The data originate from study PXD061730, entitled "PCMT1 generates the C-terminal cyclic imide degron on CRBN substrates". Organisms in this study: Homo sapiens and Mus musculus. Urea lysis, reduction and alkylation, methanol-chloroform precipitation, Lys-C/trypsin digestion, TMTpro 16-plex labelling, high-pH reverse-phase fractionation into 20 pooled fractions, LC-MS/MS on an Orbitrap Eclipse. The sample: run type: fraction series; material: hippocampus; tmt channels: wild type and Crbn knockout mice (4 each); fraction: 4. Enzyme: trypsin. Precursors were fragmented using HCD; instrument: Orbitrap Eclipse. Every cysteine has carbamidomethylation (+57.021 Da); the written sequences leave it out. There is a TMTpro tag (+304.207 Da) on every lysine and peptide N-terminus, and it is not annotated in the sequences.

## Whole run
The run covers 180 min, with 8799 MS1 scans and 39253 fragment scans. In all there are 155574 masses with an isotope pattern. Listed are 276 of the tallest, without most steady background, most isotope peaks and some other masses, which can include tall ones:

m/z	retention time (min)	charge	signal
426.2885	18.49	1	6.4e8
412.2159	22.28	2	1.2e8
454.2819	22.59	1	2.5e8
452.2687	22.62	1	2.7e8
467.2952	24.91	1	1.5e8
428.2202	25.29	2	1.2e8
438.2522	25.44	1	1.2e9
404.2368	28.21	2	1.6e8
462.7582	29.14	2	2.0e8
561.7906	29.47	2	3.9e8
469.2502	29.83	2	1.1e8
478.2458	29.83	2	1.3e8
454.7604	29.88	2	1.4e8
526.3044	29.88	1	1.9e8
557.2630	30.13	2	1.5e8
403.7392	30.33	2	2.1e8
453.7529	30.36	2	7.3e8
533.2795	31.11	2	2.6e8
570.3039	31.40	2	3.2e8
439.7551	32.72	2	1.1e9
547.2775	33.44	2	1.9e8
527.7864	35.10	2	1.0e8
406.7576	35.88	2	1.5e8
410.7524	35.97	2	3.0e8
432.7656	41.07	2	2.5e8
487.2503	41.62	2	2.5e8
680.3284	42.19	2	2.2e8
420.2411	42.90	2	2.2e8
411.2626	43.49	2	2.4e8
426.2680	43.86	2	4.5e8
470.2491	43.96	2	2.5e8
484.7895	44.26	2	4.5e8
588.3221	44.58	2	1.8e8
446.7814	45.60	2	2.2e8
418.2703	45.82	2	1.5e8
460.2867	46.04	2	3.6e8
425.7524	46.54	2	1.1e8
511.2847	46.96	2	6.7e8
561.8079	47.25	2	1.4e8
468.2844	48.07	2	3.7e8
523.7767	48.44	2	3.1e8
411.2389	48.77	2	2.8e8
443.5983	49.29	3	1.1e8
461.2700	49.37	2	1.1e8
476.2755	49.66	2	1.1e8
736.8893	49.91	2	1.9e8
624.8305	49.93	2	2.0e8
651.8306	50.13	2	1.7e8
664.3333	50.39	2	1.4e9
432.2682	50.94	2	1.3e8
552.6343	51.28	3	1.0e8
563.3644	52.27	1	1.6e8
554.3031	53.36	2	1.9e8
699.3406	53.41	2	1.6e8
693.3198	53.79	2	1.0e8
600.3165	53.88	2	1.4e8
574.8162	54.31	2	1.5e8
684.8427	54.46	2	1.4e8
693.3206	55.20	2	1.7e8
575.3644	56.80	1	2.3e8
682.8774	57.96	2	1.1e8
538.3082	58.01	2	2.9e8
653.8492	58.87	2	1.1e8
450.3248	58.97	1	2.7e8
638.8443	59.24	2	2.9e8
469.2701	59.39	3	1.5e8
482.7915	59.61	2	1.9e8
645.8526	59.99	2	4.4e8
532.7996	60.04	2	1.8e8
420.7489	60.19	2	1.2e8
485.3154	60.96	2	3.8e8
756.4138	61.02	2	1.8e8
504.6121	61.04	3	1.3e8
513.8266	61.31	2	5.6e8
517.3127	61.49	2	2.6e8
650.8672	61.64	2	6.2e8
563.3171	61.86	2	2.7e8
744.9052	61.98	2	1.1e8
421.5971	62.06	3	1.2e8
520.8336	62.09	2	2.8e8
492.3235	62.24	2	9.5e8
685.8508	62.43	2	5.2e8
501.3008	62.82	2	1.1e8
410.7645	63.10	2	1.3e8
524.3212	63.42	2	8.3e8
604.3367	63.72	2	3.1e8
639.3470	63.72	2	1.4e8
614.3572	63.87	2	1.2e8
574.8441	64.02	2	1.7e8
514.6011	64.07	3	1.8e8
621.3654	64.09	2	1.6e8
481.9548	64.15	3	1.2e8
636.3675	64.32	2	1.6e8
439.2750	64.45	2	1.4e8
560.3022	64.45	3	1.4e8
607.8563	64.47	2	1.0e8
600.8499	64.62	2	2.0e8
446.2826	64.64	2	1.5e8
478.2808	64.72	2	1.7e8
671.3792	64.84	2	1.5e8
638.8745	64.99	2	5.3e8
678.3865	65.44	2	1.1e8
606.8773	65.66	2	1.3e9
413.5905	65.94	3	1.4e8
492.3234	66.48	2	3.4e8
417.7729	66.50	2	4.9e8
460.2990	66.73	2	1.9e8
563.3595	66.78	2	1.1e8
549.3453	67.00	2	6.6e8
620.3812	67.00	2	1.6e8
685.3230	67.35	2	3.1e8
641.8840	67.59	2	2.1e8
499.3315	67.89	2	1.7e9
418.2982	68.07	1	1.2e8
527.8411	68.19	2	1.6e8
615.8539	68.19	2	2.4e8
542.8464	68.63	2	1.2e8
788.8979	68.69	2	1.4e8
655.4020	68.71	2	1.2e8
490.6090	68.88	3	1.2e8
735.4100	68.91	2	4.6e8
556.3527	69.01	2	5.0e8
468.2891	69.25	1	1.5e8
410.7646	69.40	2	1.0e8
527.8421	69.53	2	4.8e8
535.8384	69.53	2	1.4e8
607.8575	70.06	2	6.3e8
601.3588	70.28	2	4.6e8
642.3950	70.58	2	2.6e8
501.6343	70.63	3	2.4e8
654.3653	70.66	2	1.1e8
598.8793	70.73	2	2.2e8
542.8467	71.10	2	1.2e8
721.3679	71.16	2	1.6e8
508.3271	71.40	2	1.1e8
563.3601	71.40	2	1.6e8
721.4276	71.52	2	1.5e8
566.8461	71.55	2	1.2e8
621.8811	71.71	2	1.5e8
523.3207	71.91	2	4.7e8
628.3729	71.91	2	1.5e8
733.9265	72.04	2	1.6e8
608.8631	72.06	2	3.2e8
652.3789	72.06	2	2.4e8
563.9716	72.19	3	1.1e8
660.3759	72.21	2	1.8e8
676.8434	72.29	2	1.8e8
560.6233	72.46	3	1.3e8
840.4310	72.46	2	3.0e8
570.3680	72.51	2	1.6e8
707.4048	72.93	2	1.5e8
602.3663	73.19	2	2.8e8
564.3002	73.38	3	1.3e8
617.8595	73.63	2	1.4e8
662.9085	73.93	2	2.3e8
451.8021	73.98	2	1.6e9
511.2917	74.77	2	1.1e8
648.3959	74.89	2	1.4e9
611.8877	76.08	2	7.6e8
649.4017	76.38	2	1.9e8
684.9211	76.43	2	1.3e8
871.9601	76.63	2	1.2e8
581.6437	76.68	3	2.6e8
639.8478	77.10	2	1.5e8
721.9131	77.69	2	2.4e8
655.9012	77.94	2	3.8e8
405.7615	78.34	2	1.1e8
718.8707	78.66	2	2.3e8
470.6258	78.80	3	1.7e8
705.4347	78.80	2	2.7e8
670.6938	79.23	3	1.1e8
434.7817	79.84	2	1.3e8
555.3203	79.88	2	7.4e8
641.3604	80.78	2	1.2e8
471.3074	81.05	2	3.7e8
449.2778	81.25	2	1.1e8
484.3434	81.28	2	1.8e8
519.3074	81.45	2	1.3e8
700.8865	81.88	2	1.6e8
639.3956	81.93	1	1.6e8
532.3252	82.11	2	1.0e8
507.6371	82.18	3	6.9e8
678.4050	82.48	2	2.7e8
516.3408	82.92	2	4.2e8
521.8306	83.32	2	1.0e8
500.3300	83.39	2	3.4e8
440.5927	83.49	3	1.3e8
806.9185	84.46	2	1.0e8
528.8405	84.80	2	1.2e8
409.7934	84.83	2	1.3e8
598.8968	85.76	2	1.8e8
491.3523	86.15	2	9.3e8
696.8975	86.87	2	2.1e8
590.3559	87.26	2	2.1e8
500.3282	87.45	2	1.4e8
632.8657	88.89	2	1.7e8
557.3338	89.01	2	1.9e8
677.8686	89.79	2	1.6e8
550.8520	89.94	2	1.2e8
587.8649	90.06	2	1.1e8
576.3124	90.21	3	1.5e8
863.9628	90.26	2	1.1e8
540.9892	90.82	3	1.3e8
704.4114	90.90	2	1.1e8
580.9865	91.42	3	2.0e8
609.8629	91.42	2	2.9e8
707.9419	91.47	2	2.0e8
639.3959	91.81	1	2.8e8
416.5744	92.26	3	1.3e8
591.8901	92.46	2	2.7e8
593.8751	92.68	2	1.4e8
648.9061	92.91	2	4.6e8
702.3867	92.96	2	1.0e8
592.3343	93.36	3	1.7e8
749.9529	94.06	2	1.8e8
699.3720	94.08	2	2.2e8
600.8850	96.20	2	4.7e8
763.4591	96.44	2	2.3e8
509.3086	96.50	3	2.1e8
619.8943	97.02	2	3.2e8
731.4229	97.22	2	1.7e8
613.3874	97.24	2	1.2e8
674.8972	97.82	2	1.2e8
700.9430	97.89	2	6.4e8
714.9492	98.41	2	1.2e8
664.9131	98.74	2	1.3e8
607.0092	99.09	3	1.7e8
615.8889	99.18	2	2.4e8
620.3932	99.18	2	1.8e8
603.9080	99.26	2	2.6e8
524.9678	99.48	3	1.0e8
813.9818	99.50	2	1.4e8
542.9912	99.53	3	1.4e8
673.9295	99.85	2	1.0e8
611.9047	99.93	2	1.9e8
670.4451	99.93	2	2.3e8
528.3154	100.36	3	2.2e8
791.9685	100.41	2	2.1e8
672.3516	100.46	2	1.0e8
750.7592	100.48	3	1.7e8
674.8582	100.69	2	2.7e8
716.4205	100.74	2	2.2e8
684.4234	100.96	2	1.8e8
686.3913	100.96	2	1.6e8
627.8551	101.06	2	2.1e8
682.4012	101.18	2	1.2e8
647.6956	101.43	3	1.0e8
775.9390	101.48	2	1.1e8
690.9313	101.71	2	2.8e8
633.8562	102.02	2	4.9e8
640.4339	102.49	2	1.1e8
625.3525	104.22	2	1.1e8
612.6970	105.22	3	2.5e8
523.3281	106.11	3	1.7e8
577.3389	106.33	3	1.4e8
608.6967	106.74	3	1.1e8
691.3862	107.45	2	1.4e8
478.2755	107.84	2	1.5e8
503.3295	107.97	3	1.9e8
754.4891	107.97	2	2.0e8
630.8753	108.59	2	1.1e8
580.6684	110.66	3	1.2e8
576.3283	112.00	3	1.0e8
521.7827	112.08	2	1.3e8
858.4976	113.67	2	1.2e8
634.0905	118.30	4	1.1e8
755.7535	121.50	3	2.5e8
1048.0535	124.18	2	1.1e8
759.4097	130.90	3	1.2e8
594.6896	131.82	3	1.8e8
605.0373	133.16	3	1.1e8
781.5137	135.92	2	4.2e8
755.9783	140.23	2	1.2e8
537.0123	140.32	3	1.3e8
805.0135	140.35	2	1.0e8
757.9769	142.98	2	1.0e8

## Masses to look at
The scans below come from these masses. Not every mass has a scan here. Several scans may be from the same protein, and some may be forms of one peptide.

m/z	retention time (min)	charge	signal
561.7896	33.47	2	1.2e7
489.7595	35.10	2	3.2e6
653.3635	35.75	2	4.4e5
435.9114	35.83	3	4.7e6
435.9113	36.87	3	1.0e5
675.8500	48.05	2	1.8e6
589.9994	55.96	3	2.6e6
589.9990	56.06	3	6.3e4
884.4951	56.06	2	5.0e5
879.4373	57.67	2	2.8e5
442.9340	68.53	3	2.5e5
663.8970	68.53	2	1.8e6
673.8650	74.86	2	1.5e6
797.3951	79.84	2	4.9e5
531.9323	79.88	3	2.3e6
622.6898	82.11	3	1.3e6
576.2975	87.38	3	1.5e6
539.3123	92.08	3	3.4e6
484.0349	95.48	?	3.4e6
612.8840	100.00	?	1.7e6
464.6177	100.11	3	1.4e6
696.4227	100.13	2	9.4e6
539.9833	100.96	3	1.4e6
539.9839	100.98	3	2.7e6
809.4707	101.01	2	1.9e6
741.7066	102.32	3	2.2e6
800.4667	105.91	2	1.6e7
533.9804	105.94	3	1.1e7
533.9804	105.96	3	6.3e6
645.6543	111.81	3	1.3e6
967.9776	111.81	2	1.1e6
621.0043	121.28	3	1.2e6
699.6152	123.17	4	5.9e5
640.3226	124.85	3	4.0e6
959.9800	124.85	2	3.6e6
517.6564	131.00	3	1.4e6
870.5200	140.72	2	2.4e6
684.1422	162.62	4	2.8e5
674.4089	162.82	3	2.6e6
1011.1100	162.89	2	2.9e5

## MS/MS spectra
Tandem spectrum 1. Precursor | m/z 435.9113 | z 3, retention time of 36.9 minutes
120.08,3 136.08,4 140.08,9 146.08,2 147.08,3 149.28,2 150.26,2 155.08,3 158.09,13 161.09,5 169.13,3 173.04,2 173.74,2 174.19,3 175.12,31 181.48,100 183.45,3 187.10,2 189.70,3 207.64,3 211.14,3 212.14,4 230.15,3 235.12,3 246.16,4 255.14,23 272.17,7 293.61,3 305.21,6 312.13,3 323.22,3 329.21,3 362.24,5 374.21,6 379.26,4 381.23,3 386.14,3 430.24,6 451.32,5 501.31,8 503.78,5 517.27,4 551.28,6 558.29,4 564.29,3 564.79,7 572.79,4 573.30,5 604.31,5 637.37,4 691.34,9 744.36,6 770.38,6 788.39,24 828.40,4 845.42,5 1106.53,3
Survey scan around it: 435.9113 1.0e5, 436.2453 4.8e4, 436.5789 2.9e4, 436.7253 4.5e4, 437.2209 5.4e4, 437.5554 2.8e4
Sequences that fit:
- GRPSSSGTPR (secure, 99%)
From: SH3 and multiple ankyrin repeat domains protein 1 (Shank1, D3YZU1)
What each peak is: y1 at 175.12, y8 at 788.39, y2-17 at 255.14, y1-17 at 158.09, y7 at 691.34, b2-17 at 501.31, y2 at 272.17, y8-18 at 770.38, y4 at 430.24, intact tag at 305.21, y6 at 604.31, b1 at 362.24, y5 at 517.27

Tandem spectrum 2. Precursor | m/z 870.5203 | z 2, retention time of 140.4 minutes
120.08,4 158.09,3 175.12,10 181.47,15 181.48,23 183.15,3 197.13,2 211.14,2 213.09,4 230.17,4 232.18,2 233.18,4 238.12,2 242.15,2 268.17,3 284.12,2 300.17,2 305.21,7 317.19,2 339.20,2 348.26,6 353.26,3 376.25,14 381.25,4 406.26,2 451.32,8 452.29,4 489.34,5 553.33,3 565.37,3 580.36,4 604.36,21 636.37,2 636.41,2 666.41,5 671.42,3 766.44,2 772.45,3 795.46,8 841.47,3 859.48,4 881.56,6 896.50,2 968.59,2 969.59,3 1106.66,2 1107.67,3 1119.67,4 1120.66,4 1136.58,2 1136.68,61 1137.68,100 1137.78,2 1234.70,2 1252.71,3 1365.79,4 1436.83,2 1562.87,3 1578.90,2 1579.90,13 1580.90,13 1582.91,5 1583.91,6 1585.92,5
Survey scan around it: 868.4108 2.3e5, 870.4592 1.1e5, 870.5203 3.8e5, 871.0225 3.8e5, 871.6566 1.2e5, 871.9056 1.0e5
Sequences that fit:
- ALDPASPLGLALAAR (secure, 99%)
From: SH3 and multiple ankyrin repeat domains protein 1 (Shank1, D3YZU1)
What each peak is: y12 at 1136.68, b3 at 604.36, b1 at 376.25, y1 at 175.12, intact tag at 305.21, a1 at 348.26, y9 at 881.56, b2 at 489.34, b6 at 859.48, int. PLGL at 381.25, int. PLGLA at 452.29, y1-17 at 158.09, int. PLG at 268.17, b6-18 at 841.47, y7 at 671.42, int. PLGLAL at 565.37, b5 at 772.45, y10 isotope at 969.59, y10 at 968.59, y3-17 at 300.17, int. GLA at 242.15, y3 at 317.19, int. DPA at 284.12

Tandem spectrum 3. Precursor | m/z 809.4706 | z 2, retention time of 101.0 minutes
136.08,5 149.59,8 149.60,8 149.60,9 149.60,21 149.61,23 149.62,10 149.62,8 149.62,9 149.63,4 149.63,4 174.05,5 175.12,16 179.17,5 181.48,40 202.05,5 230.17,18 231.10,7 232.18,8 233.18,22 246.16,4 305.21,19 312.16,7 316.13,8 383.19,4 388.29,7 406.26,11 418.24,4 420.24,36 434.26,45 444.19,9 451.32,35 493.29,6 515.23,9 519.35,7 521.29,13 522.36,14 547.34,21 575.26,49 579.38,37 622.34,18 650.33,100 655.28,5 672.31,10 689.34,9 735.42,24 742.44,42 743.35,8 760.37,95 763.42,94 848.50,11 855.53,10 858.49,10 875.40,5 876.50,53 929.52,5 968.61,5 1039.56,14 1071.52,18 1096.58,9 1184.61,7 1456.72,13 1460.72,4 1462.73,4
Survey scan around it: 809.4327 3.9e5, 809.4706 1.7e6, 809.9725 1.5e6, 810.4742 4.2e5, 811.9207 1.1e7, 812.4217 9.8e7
Sequences that fit:
- DTELIYGAK (secure, 99%)
From: Nitric oxide synthase 1 (Nos1, Q9Z0J4)
What each peak is: b3 at 650.33, b4 at 763.42, b5 at 876.50, y4 at 742.44, y3 at 579.38, b1 at 420.24, y1 at 451.32, a4 at 735.42, intact tag at 305.21, a3 at 622.34, y2 at 522.36, b6 at 1039.56, b2 at 521.29, a5 at 848.50, b5-18 at 858.49, y5 at 855.53, b7 at 1096.58, int. TE at 231.10, a2 at 493.29, imm(Y) at 136.08, y6 at 968.61

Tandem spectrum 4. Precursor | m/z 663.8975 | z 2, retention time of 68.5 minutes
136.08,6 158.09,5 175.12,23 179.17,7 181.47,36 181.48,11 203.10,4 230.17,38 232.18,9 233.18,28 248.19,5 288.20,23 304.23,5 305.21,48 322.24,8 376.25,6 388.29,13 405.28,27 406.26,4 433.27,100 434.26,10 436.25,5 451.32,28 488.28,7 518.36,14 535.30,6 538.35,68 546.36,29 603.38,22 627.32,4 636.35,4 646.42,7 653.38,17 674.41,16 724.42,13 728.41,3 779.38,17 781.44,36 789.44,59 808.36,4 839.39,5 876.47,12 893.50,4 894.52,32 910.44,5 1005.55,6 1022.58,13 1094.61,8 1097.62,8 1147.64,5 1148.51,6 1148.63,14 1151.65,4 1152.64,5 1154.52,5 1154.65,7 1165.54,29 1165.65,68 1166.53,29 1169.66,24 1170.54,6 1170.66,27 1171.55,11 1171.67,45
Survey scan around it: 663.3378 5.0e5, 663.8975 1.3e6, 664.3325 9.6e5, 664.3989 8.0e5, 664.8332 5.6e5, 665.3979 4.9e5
Sequences that fit:
- QLGADSK (secure, 99%)
From: G protein-regulated inducer of neurite outgrowth 3 (Gprin3, Q8BWS5)
What each peak is: b1 at 433.27, y2 at 538.35, b5 at 789.44, intact tag at 305.21, y5 at 781.44, y6 at 894.52, b2 at 546.36, y1 at 451.32, a1 at 405.28, b3 at 603.38, y3 at 653.38, b4 at 674.41, a2 at 518.36, y4 at 724.42, b6 at 876.47, a4 at 646.42, y3-17 at 636.35

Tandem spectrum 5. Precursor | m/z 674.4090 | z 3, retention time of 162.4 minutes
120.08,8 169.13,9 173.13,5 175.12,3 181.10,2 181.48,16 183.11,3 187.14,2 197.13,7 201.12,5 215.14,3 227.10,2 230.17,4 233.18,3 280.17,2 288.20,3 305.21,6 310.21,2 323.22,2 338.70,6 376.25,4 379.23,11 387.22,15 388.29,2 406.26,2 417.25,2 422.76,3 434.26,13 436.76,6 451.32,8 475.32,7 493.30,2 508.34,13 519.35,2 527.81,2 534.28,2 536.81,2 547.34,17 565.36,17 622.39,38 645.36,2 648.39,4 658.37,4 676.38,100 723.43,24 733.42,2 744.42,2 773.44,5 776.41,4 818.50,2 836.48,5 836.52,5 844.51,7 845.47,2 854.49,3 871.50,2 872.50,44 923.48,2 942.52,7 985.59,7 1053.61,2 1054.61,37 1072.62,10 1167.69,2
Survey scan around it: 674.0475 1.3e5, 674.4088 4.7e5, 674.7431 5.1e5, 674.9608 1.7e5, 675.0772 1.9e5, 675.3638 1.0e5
Sequences that fit:
- EIEPVLSILTGGGK (secure, 99%)
From: Nitric oxide synthase 1 (Nos1, Q9Z0J4)
What each peak is: b3 at 676.38, b5 at 872.50, y4 at 622.39, b7-18 at 1054.61, y5 at 723.43, y3 at 565.36, b2 at 547.34, b1 at 434.26, y2 at 508.34, b7 at 1072.62, int. PV-28 at 169.13, y1 at 451.32, b6 at 985.59, a5 at 844.51, int. PV at 197.13, intact tag at 305.21, int. LS at 201.12, int. LS-28 at 173.13, b4 at 773.44, y6 at 836.52, a3 at 648.39, b3-18 at 658.37, int. LT at 215.14, b5-18 at 854.49, int. LS-18 at 183.11, int. PVL at 310.21, a2 at 519.35, a1 at 406.26, y6-18 at 818.50, int. LT-28 at 187.14, int. EP at 227.10, b8-18 at 1167.69

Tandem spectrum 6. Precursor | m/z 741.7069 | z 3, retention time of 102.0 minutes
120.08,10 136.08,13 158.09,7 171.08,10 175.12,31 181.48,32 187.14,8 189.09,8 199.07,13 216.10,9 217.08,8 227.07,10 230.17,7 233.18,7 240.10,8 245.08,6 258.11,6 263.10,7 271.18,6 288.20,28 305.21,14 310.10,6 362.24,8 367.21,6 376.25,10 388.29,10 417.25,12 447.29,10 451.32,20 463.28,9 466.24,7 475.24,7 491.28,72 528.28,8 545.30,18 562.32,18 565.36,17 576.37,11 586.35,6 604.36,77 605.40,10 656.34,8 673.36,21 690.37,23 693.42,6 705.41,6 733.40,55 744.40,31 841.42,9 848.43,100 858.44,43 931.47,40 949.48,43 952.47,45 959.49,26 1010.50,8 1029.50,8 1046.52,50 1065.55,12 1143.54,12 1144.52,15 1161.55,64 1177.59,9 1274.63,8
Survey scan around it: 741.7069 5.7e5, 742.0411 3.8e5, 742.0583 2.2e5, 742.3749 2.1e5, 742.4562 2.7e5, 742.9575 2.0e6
Sequences that fit:
- GELEDTLDSTNAQQELR (secure, 99%)
From: Myosin-14 (Myh14, Q6URW6)
What each peak is: b5 at 848.43, b3 at 604.36, b2 at 491.28, y10 at 1161.55, b4 at 733.40, y9 at 1046.52, y7 at 858.44, b6 at 949.48, b6-18 at 931.47, y6 at 744.40, y1 at 175.12, y2 at 288.20, y8 at 959.49, y5 at 673.36, y4 at 545.30, y10-17 at 1144.52, intact tag at 305.21, int. DT-18 at 199.07, y3 at 417.25, y10-18 at 1143.54, a3 at 576.37, int. ED-18 at 227.07, int. ST-18 at 171.08, a2 at 463.28, b8 at 1177.59, int. TN at 216.10, y7-17 at 841.42, y4-17 at 528.28, int. QE-18 at 240.10, y5-17 at 656.34, int. ST at 189.09, b1 at 362.24, y11 at 1274.63, y9-17 at 1029.50, int. DT at 217.08, y1-17 at 158.09, a4 at 705.41, y2-17 at 271.18, int. ED at 245.08, b3-18 at 586.35, int. QE at 258.11

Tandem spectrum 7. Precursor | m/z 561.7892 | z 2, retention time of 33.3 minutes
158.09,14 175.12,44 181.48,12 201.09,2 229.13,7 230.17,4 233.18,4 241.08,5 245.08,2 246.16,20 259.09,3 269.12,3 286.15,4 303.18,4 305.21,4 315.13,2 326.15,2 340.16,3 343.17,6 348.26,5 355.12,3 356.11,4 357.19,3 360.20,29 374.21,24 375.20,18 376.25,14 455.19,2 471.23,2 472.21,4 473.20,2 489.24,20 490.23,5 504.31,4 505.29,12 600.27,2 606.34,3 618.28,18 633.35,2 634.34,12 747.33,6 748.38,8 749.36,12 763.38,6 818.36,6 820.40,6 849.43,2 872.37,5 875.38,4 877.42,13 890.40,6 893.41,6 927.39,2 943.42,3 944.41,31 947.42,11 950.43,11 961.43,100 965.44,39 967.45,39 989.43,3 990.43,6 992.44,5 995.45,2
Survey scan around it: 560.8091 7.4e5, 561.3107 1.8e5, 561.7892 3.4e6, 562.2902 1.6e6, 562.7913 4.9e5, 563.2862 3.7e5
Sequences that fit:
- AEEEGGAR (secure, 99%)
From: Myosin-14 (Myh14, Q6URW6)
What each peak is: y1 at 175.12, y4 at 360.20, y5 at 489.24, y2 at 246.16, y6 at 618.28, b1 at 376.25, y1-17 at 158.09, b6 at 877.42, b2 at 505.29, b3 at 634.34, y2-17 at 229.13, b5 at 820.40, y7 at 747.33, b4 at 763.38, y4-17 at 343.17, a1 at 348.26, y3-17 at 286.15, y3 at 303.18, y5-17 at 472.21, intact tag at 305.21, a3 at 606.34, a6 at 849.43, y5-18 at 471.23, y6-18 at 600.27, int. EGGA at 315.13

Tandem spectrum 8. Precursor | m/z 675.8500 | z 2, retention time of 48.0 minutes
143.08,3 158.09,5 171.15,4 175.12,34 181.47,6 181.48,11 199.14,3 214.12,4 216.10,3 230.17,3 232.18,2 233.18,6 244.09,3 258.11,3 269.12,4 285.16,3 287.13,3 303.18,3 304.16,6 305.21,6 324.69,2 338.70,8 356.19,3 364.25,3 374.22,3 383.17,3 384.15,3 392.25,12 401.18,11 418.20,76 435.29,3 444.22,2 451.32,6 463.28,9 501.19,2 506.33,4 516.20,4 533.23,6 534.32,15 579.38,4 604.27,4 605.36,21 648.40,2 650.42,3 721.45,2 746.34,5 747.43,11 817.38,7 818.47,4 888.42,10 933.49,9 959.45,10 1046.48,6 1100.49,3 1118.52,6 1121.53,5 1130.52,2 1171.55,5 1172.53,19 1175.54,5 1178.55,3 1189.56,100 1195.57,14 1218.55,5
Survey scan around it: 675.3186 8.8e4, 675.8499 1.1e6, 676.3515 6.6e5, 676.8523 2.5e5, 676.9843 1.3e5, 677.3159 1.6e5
Sequences that fit:
- SAAAAAADNER (secure, 99%)
From: Disabled homolog 2-interacting protein (Dab2ip, Q3UHC7)
What each peak is: y3 at 418.20, y1 at 175.12, b4 at 605.36, b3 at 534.32, b1 at 392.25, y3-17 at 401.18, b6 at 747.43, y10 at 959.45, y9 at 888.42, b8 at 933.49, b2 at 463.28, y8 at 817.38, y4 at 533.23, intact tag at 305.21, y2 at 304.16, y7 at 746.34, y1-17 at 158.09, b7 at 818.47, y5 at 604.27, y4-17 at 516.20, a3 at 506.33, int. AAA at 214.12, a1 at 364.25, int. NE at 244.09, y2-17 at 287.13, int. AAAA at 285.16, int. AA at 143.08, int. AAD at 258.11, int. NE-28 at 216.10, a2 at 435.29

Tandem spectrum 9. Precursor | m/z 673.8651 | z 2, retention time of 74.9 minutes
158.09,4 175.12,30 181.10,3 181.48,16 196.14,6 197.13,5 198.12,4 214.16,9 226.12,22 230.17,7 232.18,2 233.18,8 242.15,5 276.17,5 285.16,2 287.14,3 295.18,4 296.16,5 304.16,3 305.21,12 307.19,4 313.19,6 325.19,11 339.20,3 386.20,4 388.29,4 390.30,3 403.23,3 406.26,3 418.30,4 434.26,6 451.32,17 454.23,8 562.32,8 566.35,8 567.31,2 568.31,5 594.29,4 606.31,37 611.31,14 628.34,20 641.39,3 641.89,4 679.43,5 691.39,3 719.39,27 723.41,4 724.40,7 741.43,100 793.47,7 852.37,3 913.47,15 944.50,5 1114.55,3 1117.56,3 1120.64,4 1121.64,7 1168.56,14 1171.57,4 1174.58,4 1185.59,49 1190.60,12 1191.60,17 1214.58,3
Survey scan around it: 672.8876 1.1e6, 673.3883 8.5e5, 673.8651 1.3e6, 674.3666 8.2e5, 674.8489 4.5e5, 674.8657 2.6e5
Sequences that fit:
- EGDLPQVER (secure, 99%)
From: Conserved oligomeric Golgi complex subunit 4 (Cog4, Q8R1U1)
What each peak is: y6 at 741.43, b3 at 606.31, y1 at 175.12, b4 at 719.39, int. PQ at 226.12, y5 at 628.34, y8 at 913.47, y5-17 at 611.31, intact tag at 305.21, int. PQV at 325.19, int. DLPQ at 454.23, y6-17 at 724.40, b1 at 434.26, b6 at 944.50, y6-18 at 723.41, y1-17 at 158.09, int. PQ-28 at 198.12, y3-17 at 386.20, y2 at 304.16, y2-17 at 287.14, int. LPQ at 339.20, a4 at 691.39, y3 at 403.23, a1 at 406.26

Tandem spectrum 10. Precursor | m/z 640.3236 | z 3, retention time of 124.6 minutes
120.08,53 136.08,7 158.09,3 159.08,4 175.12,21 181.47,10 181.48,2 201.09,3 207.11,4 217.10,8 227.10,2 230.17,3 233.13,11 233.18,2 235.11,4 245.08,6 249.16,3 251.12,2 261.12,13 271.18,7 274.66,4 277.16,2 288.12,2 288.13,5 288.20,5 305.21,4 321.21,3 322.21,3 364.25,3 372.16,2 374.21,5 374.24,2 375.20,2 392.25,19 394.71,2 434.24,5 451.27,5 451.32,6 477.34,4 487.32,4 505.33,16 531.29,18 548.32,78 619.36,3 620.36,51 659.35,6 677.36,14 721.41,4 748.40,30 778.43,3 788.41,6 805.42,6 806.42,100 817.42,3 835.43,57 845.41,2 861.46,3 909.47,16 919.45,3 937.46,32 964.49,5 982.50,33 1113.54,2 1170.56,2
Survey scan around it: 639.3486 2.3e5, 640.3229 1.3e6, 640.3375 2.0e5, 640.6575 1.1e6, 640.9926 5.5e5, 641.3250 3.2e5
Sequences that fit:
- SIDEGMFSAEPYLR (secure, 99%)
From: SH3 and multiple ankyrin repeat domains protein 1 (Shank1, D3YZU1)
What each peak is: b5 at 806.42, y4 at 548.32, y7 at 835.43, imm(F) at 120.08, b3 at 620.36, y8 at 982.50, b6 at 937.46, y6 at 748.40, y1 at 175.12, b1 at 392.25, y4-17 at 531.29, a6 at 909.47, b2 at 505.33, y5 at 677.36, int. PY at 261.12, int. PY-28 at 233.13, int. FS-18 at 217.10, y2-17 at 271.18, imm(Y) at 136.08, b5-18 at 788.41, y5-18 at 659.35, int. DE at 245.08, int. PYL at 374.21, y3-17 at 434.24, y8-18 at 964.49, y3 at 451.27, y2 at 288.20, int. FS-28 at 207.11, int. FS at 235.11, intact tag at 305.21, b2-18 at 487.32, int. SA at 159.08, a2 at 477.34, y4^2 at 274.66, y1-17 at 158.09, int. YL-28 at 249.16, b6-18 at 919.45, a5 at 778.43, y7-18 at 817.42, int. AE at 201.09, a1 at 364.25, y9 at 1113.54, int. YL at 277.16, y10 at 1170.56, int. SAE at 288.12, int. EP at 227.10

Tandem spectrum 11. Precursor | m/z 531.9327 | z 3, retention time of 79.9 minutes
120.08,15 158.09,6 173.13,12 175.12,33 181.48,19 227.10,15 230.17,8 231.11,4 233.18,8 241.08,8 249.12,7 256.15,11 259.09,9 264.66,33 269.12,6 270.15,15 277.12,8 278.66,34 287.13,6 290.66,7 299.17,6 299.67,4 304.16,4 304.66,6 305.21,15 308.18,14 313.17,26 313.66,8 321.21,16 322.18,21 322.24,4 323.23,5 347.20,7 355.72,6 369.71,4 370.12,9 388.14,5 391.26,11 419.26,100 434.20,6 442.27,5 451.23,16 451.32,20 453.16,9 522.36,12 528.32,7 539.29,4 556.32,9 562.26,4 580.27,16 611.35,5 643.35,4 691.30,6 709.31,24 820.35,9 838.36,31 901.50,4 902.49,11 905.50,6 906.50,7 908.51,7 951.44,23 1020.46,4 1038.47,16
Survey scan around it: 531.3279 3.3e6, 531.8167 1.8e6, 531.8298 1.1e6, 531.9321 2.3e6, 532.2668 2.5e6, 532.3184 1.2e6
Sequences that fit:
- NHSLEEEFER (secure, 99%)
From: PEX5-related protein (Pex5l, Q8C437)
What each peak is: b1 at 419.26, b2^2 at 278.66, y1 at 175.12, y6 at 838.36, b3-18^2 at 313.17, y5 at 709.31, y7 at 951.44, b3^2 at 322.18, y8 at 1038.47, y3 at 451.23, y4 at 580.27, b2-17^2 at 270.15, imm(F) at 120.08, intact tag at 305.21, a1 at 391.26, y6-18 at 820.35, int. EE at 259.09, int. EEE-18 at 370.12, b2 at 556.32, int. EF at 277.12, b3-17^2 at 313.66, int. EE-18 at 241.08, a2 at 528.32, int. EF-28 at 249.12, y2-17 at 287.13, y3-17 at 434.20, y5-18 at 691.30, y1-17 at 158.09, int. EEE at 388.14, b3 at 643.35, y8-18 at 1020.46, b2-17 at 539.29, b4-18^2 at 369.71, y2 at 304.16, y4-18 at 562.26

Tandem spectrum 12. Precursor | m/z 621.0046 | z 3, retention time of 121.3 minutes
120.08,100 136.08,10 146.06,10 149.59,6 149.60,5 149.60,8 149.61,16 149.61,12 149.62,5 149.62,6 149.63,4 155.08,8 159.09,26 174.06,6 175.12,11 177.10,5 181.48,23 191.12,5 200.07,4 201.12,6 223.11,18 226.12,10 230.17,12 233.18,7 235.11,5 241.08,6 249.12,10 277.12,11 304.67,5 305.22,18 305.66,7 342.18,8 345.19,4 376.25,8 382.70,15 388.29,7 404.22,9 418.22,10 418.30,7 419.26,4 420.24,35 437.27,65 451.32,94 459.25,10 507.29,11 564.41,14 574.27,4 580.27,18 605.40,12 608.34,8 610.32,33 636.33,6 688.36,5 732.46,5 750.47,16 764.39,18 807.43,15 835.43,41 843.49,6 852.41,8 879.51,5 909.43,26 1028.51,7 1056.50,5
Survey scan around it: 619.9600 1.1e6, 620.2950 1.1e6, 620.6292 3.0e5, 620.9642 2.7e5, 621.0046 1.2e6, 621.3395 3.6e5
Sequences that fit:
- DW[Trp->Kynurenin]PGAFEEGLK (probable, 90%)
From: PEX5-related protein (Pex5l, Q8C437)
What each peak is: imm(F) at 120.08, y1 at 451.32, b5 at 835.43, b1 at 420.24, b2 at 610.32, imm(W) at 159.09, intact tag at 305.22, b4 at 764.39, y4 at 750.47, a5 at 807.43, y2 at 564.41, int. FE at 277.12, int. PGA at 226.12, int. FE-28 at 249.12, int. PG at 155.08, y4-18 at 732.46, y5 at 879.51

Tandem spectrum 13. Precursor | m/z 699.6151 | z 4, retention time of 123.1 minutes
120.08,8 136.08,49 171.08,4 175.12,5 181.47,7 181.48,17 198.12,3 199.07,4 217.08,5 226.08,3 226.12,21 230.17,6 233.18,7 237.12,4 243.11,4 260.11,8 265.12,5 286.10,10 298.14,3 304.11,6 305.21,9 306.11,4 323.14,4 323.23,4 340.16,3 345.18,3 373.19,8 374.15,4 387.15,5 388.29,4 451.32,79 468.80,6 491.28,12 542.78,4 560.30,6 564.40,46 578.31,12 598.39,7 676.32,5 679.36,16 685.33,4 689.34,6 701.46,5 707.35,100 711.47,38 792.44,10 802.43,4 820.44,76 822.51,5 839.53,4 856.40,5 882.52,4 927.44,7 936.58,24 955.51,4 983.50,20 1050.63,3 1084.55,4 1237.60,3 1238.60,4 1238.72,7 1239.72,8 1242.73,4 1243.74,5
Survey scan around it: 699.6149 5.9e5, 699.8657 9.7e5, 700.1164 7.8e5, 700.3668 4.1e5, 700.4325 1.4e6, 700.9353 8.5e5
Sequences that fit:
- GESELYTSDTVMQNPQFIK (secure, 99%)
From: Semaphorin-7A (Sema7a, Q9QUR8)
What each peak is: b4 at 707.35, y1 at 451.32, b5 at 820.44, imm(Y) at 136.08, y2 at 564.40, y3 at 711.47, y5 at 936.58, int. PQ at 226.12, b6 at 983.50, a4 at 679.36, b2 at 491.28, b3 at 578.31, int. TSD-18 at 286.10, a5 at 792.44, intact tag at 305.21, imm(F) at 120.08, int. PQF at 373.19, int. MQ at 260.11, b3-18 at 560.30, int. TSD at 304.11, b4-18 at 689.34, y5^2 at 468.80, y4-17 at 822.51, int. ES at 217.08, int. YT at 265.12, y4 at 839.53, int. QN at 243.11, int. MQN at 374.15, b7 at 1084.55, int. ES-18 at 199.07, int. YT-28 at 237.12, b5-18 at 802.43, a6 at 955.51, int. PQ-28 at 198.12, y6 at 1050.63, int. QNP at 340.16

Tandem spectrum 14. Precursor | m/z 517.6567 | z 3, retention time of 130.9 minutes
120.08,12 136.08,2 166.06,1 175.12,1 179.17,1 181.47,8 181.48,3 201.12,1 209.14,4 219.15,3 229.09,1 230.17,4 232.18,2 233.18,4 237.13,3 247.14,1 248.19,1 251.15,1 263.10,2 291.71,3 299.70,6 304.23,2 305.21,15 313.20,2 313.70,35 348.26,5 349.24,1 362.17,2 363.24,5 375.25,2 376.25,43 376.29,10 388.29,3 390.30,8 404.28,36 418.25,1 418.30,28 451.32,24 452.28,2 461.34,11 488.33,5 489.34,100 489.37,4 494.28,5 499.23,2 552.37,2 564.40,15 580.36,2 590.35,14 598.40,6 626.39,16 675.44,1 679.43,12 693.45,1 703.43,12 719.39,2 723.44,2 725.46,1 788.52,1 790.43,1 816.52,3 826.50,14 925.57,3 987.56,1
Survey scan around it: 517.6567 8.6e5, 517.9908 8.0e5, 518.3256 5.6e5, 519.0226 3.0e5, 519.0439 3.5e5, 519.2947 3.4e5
Sequences that fit:
- AIHVFDLK (secure, 99%)
From: Formin-like protein 2 (Fmnl2, A2APV2)
What each peak is: b2 at 489.34, b1 at 376.25, b3^2 at 313.70, y1 at 451.32, b3 at 626.39, intact tag at 305.21, y2 at 564.40, y4 at 826.50, imm(F) at 120.08, y3 at 679.43, a2 at 461.34, a3 at 598.40, a1 at 348.26, b6^2 at 494.28, b4^2 at 363.24, int. HV-28 at 209.14, int. VF-28 at 219.15, y5 at 925.57, int. HV at 237.13, int. HVFD at 499.23, int. VFD at 362.17, int. FD at 263.10, b4 at 725.46, b6 at 987.56, int. IH at 251.15, int. VF at 247.14

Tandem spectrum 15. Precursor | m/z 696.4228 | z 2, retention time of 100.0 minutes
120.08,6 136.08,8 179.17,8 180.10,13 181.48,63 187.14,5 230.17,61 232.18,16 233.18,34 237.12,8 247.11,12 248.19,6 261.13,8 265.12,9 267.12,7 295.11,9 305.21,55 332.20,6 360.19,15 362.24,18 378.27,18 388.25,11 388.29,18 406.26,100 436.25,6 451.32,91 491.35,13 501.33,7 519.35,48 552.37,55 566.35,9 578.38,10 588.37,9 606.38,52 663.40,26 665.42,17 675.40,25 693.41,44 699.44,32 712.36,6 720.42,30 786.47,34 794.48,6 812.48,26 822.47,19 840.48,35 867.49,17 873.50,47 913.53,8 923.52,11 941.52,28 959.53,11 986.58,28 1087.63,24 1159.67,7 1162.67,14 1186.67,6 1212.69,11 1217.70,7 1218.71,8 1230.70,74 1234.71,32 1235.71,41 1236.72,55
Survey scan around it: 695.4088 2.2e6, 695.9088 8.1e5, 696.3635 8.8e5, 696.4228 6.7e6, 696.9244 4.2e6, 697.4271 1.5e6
Sequences that fit:
- TLSSFTK (secure, 99%)
From: Synaptotagmin-3 (Syt3, O35681)
What each peak is: b1 at 406.26, y1 at 451.32, y2 at 552.37, intact tag at 305.21, b3 at 606.38, b2 at 519.35, y5 at 873.50, b4 at 693.41, b5 at 840.48, y4 at 786.47, y3 at 699.44, y6 at 986.58, b6 at 941.52, a5 at 812.48, b4-18 at 675.40, b5-18 at 822.47, a1 at 378.27, a4 at 665.42, a2 at 491.35, b6-18 at 923.52, a3 at 578.38, b3-18 at 588.37, a6 at 913.53, b2-18 at 501.33, imm(F) at 120.08

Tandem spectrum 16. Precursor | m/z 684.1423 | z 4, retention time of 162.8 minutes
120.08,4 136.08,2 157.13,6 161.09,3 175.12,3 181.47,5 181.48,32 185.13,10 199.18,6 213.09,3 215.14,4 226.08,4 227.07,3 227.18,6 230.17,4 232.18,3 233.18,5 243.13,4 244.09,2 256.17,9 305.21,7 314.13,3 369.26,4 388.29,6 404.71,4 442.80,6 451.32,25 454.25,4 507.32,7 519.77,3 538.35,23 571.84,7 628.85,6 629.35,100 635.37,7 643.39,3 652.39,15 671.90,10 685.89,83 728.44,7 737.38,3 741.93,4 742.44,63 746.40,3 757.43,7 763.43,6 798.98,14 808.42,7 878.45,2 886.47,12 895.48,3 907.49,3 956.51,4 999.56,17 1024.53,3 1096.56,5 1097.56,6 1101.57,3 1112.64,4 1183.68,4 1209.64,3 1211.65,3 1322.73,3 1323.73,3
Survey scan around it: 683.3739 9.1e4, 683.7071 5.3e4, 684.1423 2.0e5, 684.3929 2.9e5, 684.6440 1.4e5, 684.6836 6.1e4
Sequences that fit:
- KFEEDLLLLEDQNSK (secure, 99%)
From: Myosin-14 (Myh14, Q6URW6)
What each peak is: b5^2 at 629.35, b6^2 at 685.89, b7^2 at 742.44, y1 at 451.32, y2 at 538.35, y3 at 652.39, b8^2 at 798.98, intact tag at 305.21, b3^2 at 507.32, y3-17 at 635.37, b4^2 at 571.84, y4-17 at 763.43, int. LL at 227.18, int. LL-28 at 199.18, b2^2 at 442.80, imm(F) at 120.08, int. LE at 243.13, b1^2 at 369.26, int. LE-28 at 215.14, y5 at 895.48, y6 at 1024.53, int. DQ at 244.09, y5-17 at 878.45

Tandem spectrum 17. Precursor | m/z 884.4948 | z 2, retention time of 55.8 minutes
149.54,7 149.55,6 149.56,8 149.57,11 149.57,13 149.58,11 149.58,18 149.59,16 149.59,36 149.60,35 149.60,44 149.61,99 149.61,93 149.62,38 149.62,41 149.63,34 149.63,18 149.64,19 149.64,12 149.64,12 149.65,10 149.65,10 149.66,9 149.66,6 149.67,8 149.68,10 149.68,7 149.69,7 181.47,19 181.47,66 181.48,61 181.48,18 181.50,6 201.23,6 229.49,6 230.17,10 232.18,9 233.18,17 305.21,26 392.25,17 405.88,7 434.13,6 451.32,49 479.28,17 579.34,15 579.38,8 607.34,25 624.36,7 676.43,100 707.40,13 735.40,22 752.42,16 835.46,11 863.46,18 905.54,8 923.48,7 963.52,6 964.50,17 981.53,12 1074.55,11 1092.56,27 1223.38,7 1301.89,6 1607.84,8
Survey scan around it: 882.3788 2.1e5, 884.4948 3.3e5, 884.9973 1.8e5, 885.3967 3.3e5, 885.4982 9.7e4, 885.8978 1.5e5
Sequences that fit:
- SSQQQTQPQK (secure, 99%)
From: Cell division cycle and apoptosis regulator protein 1 (Ccar1, Q8CH18)
What each peak is: y3 at 676.43, y1 at 451.32, b7 at 1092.56, intact tag at 305.21, b3 at 607.34, b4 at 735.40, b5 at 863.46, b1 at 392.25, b6 at 964.50, b2 at 479.28, a3 at 579.34, a4 at 707.40, a5 at 835.46, b7-18 at 1074.55, y5 at 905.54, y2 at 579.38

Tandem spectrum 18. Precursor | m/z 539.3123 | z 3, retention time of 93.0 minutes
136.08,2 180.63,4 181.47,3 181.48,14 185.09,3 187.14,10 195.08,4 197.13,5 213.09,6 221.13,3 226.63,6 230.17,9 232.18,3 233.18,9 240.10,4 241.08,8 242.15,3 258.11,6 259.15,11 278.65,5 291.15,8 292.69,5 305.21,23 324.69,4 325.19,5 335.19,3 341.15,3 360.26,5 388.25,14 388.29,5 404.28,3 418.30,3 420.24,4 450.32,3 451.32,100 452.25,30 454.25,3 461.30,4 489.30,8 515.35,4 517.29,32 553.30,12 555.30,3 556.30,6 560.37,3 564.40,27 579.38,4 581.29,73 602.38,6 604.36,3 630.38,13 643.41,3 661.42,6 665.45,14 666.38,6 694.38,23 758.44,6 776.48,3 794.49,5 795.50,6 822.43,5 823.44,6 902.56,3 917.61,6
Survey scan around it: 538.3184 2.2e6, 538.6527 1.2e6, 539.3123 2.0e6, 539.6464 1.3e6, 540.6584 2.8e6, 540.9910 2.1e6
Sequences that fit:
- M[Oxidation]ELQETIK (secure, 99%)
From: NADH dehydrogenase [ubiquinone] 1 alpha subcomplex subunit 6 (Ndufa6, Q9CQZ5)
What each peak is: y1 at 451.32, b2 at 581.29, b2-64 at 517.29, b1 at 452.25, y2 at 564.40, intact tag at 305.21, b3 at 694.38, y3 at 665.45, b3-64 at 630.38, a2 at 553.30, a3 at 666.38, int. QE at 258.11, b4-64 at 758.44, b4 at 822.43, y4 at 794.49, int. QE-18 at 240.10, y4-18 at 776.48, int. LQ at 242.15

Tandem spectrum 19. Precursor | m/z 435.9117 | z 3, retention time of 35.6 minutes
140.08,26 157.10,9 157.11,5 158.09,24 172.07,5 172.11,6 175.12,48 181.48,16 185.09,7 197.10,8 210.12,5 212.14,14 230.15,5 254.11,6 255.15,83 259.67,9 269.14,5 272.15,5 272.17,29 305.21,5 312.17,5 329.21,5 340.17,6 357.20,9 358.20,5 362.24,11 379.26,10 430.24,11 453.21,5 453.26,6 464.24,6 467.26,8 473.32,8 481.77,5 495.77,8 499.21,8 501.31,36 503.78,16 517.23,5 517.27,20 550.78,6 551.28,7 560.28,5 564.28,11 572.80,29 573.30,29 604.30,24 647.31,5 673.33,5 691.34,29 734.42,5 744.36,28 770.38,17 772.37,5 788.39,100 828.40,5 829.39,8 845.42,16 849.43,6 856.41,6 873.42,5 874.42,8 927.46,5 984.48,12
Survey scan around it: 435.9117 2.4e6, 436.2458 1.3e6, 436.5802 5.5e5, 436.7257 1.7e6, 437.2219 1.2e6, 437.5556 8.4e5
The same precursor as scan 1. Shared peaks include scan 1's b1, y1, y2, y4, y5, y6, y7 and y8.
Sequences that fit:
- GRPSSSGTPR (secure, 99%)
From: SH3 and multiple ankyrin repeat domains protein 1 (Shank1, D3YZU1)
What each peak is: y8 at 788.39, y2-17 at 255.15, y1 at 175.12, b2-17 at 501.31, y7 at 691.34, y2 at 272.17, y6 at 604.30, y1-17 at 158.09, y5 at 517.27, y8-18 at 770.38, y4 at 430.24, b1 at 362.24, int. PS-28 at 157.10, b2^2 at 259.67, b7^2 at 467.26, int. PS at 185.09, y9-17^2 at 464.24, intact tag at 305.21, y9-17 at 927.46, y7-18 at 673.33, y1-18 at 157.11, int. PSSSGT at 517.23

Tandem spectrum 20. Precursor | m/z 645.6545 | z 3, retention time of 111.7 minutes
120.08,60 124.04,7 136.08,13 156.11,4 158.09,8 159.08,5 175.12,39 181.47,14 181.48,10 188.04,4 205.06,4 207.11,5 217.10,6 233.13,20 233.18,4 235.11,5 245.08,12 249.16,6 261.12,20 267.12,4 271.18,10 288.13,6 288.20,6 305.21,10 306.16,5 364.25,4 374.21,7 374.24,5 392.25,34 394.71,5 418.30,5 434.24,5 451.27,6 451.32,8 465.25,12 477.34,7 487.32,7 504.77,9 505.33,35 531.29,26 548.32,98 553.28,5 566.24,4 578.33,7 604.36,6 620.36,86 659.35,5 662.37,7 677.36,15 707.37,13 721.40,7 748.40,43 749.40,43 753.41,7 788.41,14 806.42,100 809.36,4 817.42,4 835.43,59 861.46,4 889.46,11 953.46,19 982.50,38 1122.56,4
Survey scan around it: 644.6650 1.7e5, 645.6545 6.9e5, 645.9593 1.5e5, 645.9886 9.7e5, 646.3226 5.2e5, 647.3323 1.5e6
Relative to scan 10, the neutral mass is about 15.99 Da heavier. Shared peaks include scan 10's y1, y2, y3, y4, y5, y6, y7 and y8. Moved by the same mass: that scan's b6 to 953.46.
Sequences that fit:
- SIDEGM[Oxidation]FSAEPYLR (secure, 99%)
From: SH3 and multiple ankyrin repeat domains protein 1 (Shank1, D3YZU1)
What each peak is: b5 at 806.42, y4 at 548.32, b3 at 620.36, imm(F) at 120.08, y7 at 835.43, b4 at 749.40, y6 at 748.40, y1 at 175.12, y8 at 982.50, b2 at 505.33, b1 at 392.25, y4-17 at 531.29, int. PY-28 at 233.13, int. PY at 261.12, b6 at 953.46, y5 at 677.36, b5-18 at 788.41, imm(Y) at 136.08, int. DE at 245.08, b6-64 at 889.46, y2-17 at 271.18, intact tag at 305.21, y1-17 at 158.09, b2-18 at 487.32, a2 at 477.34, int. PYL at 374.21, a4 at 721.40, y3 at 451.27, y2 at 288.20, int. FS-18 at 217.10, y5-18 at 659.35, int. SA at 159.08, y3-17 at 434.24, int. FS-28 at 207.11, int. FS at 235.11, a1 at 364.25, y10-64 at 1122.56, int. GM[Oxidation] at 205.06, y7-18 at 817.42

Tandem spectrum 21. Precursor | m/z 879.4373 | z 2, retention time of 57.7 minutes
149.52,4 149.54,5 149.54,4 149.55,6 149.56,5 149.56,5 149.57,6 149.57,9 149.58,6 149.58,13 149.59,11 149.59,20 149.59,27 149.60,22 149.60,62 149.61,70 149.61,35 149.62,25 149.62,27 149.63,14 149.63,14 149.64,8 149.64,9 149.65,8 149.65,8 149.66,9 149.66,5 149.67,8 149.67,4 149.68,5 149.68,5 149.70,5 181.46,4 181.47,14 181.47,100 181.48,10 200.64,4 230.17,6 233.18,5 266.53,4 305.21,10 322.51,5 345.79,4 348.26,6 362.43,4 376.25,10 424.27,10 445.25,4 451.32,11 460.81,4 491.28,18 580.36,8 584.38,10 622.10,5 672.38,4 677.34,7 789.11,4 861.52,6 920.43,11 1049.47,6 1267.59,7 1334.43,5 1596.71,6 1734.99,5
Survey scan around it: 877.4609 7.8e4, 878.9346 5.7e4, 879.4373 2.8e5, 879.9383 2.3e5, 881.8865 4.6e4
Sequences that fit:
- ADGEQDEEEK (probable, 90%)
From: Cell division cycle and apoptosis regulator protein 1 (Ccar1, Q8CH18)
What each peak is: b2 at 491.28, b6 at 920.43, y1 at 451.32, intact tag at 305.21, b1 at 376.25, y2 at 580.36, b4 at 677.34, y8 at 1267.59, a1 at 348.26, b7 at 1049.47

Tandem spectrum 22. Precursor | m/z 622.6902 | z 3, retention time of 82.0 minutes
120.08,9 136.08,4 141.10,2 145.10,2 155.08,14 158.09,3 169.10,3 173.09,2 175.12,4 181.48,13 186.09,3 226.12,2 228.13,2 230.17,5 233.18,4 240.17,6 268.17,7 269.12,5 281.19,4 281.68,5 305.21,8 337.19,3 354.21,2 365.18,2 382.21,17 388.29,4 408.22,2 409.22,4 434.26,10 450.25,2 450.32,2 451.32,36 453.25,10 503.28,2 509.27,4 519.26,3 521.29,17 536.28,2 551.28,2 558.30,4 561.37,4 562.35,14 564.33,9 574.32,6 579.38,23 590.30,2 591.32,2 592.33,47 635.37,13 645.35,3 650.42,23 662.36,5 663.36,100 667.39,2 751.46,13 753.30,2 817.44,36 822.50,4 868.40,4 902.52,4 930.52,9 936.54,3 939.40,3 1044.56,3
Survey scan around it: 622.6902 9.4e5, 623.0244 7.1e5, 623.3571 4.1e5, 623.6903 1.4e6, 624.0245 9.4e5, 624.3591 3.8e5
Sequences that fit:
- ESAAPGLNATAQK (secure, 99%)
From: G protein-regulated inducer of neurite outgrowth 3 (Gprin3, Q8BWS5)
What each peak is: b4 at 663.36, b3 at 592.33, y1 at 451.32, b6 at 817.44, y2 at 579.38, y3 at 650.42, int. PGLN at 382.21, b2 at 521.29, int. PG at 155.08, y2-17 at 562.35, y4 at 751.46, a4 at 635.37, b1 at 434.26, int. PGLNA at 453.25, a3 at 564.33, b7 at 930.52, intact tag at 305.21, int. PGL at 268.17, b3-18 at 574.32, y2-17^2 at 281.68, y5 at 822.50, y2-18 at 561.37, a7 at 902.52, int. NA at 186.09, b8 at 1044.56, b4-18 at 645.35, int. AP at 169.10, int. NA-28 at 158.09, y6 at 936.54, int. AT-28 at 145.10, int. AT at 173.09, int. AP-28 at 141.10, int. APG at 226.12, int. LN at 228.13, b2-18 at 503.28

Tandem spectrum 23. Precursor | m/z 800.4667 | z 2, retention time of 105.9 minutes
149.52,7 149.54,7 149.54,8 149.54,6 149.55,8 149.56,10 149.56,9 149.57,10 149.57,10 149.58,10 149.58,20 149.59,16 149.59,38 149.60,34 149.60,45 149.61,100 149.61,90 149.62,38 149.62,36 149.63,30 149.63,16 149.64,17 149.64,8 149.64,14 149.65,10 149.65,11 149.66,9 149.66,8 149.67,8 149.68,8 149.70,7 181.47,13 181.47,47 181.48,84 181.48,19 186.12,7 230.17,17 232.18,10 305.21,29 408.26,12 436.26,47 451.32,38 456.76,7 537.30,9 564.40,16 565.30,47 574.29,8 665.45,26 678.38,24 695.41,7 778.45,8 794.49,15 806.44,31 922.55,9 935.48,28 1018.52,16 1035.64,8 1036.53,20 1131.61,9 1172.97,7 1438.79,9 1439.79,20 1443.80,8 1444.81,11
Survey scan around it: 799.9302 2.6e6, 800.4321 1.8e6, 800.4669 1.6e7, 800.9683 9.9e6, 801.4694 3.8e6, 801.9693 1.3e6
Compared with scan 18, the neutral mass is about 16.00 Da lighter. Shared peaks include that scan's y1, y2, y3 and y4. Shifted by that mass: scan 18's b1 to 436.26, b2 to 565.30, b3 to 678.38, b4 to 806.44.
Sequences that fit:
- MELQETIK (secure, 99%)
From: NADH dehydrogenase [ubiquinone] 1 alpha subcomplex subunit 6 (Ndufa6, Q9CQZ5)
What each peak is: b1 at 436.26, b2 at 565.30, y1 at 451.32, b4 at 806.44, intact tag at 305.21, b5 at 935.48, y3 at 665.45, b3 at 678.38, b6 at 1036.53, y2 at 564.40, b6-18 at 1018.52, y4 at 794.49, a1 at 408.26, y5 at 922.55, a2 at 537.30, b7-18 at 1131.61, a4 at 778.45, y6 at 1035.64

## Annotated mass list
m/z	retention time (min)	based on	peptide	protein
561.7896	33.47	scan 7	AEEEGGAR	Myh14
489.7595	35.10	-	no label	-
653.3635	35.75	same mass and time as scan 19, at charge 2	GRPSSSGTPR	Shank1
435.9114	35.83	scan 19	GRPSSSGTPR	Shank1
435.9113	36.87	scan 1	GRPSSSGTPR	Shank1
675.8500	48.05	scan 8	SAAAAAADNER	Dab2ip
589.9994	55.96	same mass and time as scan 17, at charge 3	SSQQQTQPQK	Ccar1
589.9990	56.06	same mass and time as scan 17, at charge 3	SSQQQTQPQK	Ccar1
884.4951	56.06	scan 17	SSQQQTQPQK	Ccar1
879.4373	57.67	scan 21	ADGEQDEEEK	Ccar1
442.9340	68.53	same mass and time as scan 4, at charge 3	QLGADSK	Gprin3
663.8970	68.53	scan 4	QLGADSK	Gprin3
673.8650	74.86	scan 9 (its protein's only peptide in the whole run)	EGDLPQVER	Cog4 (rests on one peptide)
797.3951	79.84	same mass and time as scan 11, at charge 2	NHSLEEEFER	Pex5l
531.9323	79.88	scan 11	NHSLEEEFER	Pex5l
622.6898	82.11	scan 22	ESAAPGLNATAQK	Gprin3
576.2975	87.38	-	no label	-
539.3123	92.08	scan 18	M[Oxidation]ELQETIK	Ndufa6
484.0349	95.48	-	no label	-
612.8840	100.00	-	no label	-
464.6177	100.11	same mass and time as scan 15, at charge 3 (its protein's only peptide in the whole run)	TLSSFTK	Syt3 (rests on one peptide)
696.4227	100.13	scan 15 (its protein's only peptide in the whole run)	TLSSFTK	Syt3 (rests on one peptide)
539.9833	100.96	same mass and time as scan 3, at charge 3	DTELIYGAK	Nos1
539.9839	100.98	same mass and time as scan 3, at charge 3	DTELIYGAK	Nos1
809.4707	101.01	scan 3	DTELIYGAK	Nos1
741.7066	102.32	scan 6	GELEDTLDSTNAQQELR	Myh14
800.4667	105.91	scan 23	MELQETIK	Ndufa6
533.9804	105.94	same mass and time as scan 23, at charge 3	MELQETIK	Ndufa6
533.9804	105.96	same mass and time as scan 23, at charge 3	MELQETIK	Ndufa6
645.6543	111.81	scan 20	SIDEGM[Oxidation]FSAEPYLR	Shank1
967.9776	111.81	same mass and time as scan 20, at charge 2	SIDEGM[Oxidation]FSAEPYLR	Shank1
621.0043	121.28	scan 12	DW[Trp->Kynurenin]PGAFEEGLK	Pex5l
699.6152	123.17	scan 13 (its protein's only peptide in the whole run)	GESELYTSDTVMQNPQFIK	Sema7a (rests on one peptide)
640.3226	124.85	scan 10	SIDEGMFSAEPYLR	Shank1
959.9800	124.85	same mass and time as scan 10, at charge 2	SIDEGMFSAEPYLR	Shank1
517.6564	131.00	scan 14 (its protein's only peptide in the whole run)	AIHVFDLK	Fmnl2 (rests on one peptide)
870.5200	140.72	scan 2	ALDPASPLGLALAAR	Shank1
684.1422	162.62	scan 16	KFEEDLLLLEDQNSK	Myh14
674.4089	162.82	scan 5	EIEPVLSILTGGGK	Nos1
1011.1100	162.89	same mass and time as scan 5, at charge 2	EIEPVLSILTGGGK	Nos1

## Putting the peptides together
- Scans 1, 2, 10, 19 and 20: 3 peptides of SH3 and multiple ankyrin repeat domains protein 1 (Shank1, D3YZU1). These scans cover residues 515-524, 1291-1304 and 1350-1364 of its 2167 residues.
- Scans 3 and 5: 2 peptides of Nitric oxide synthase 1 (Nos1, Q9Z0J4). These scans cover residues 203-216 and 398-406 of its 1429 residues.
- Scans 4 and 22: 2 peptides of G protein-regulated inducer of neurite outgrowth 3 (Gprin3, Q8BWS5). These scans cover residues 105-117 and 653-659 of its 763 residues.
- Scans 6, 7 and 16: 3 peptides of Myosin-14 (Myh14, Q6URW6). These scans cover residues 1003-1017, 1120-1127 and 1174-1190 of its 2000 residues.
- Scans 11 and 12: 2 peptides of PEX5-related protein (Pex5l, Q8C437). These scans cover residues 200-209 and 266-276 of its 567 residues.
- Scans 17 and 21: 2 peptides of Cell division cycle and apoptosis regulator protein 1 (Ccar1, Q8CH18). These scans cover residues 134-143 and 605-614 of its 1146 residues.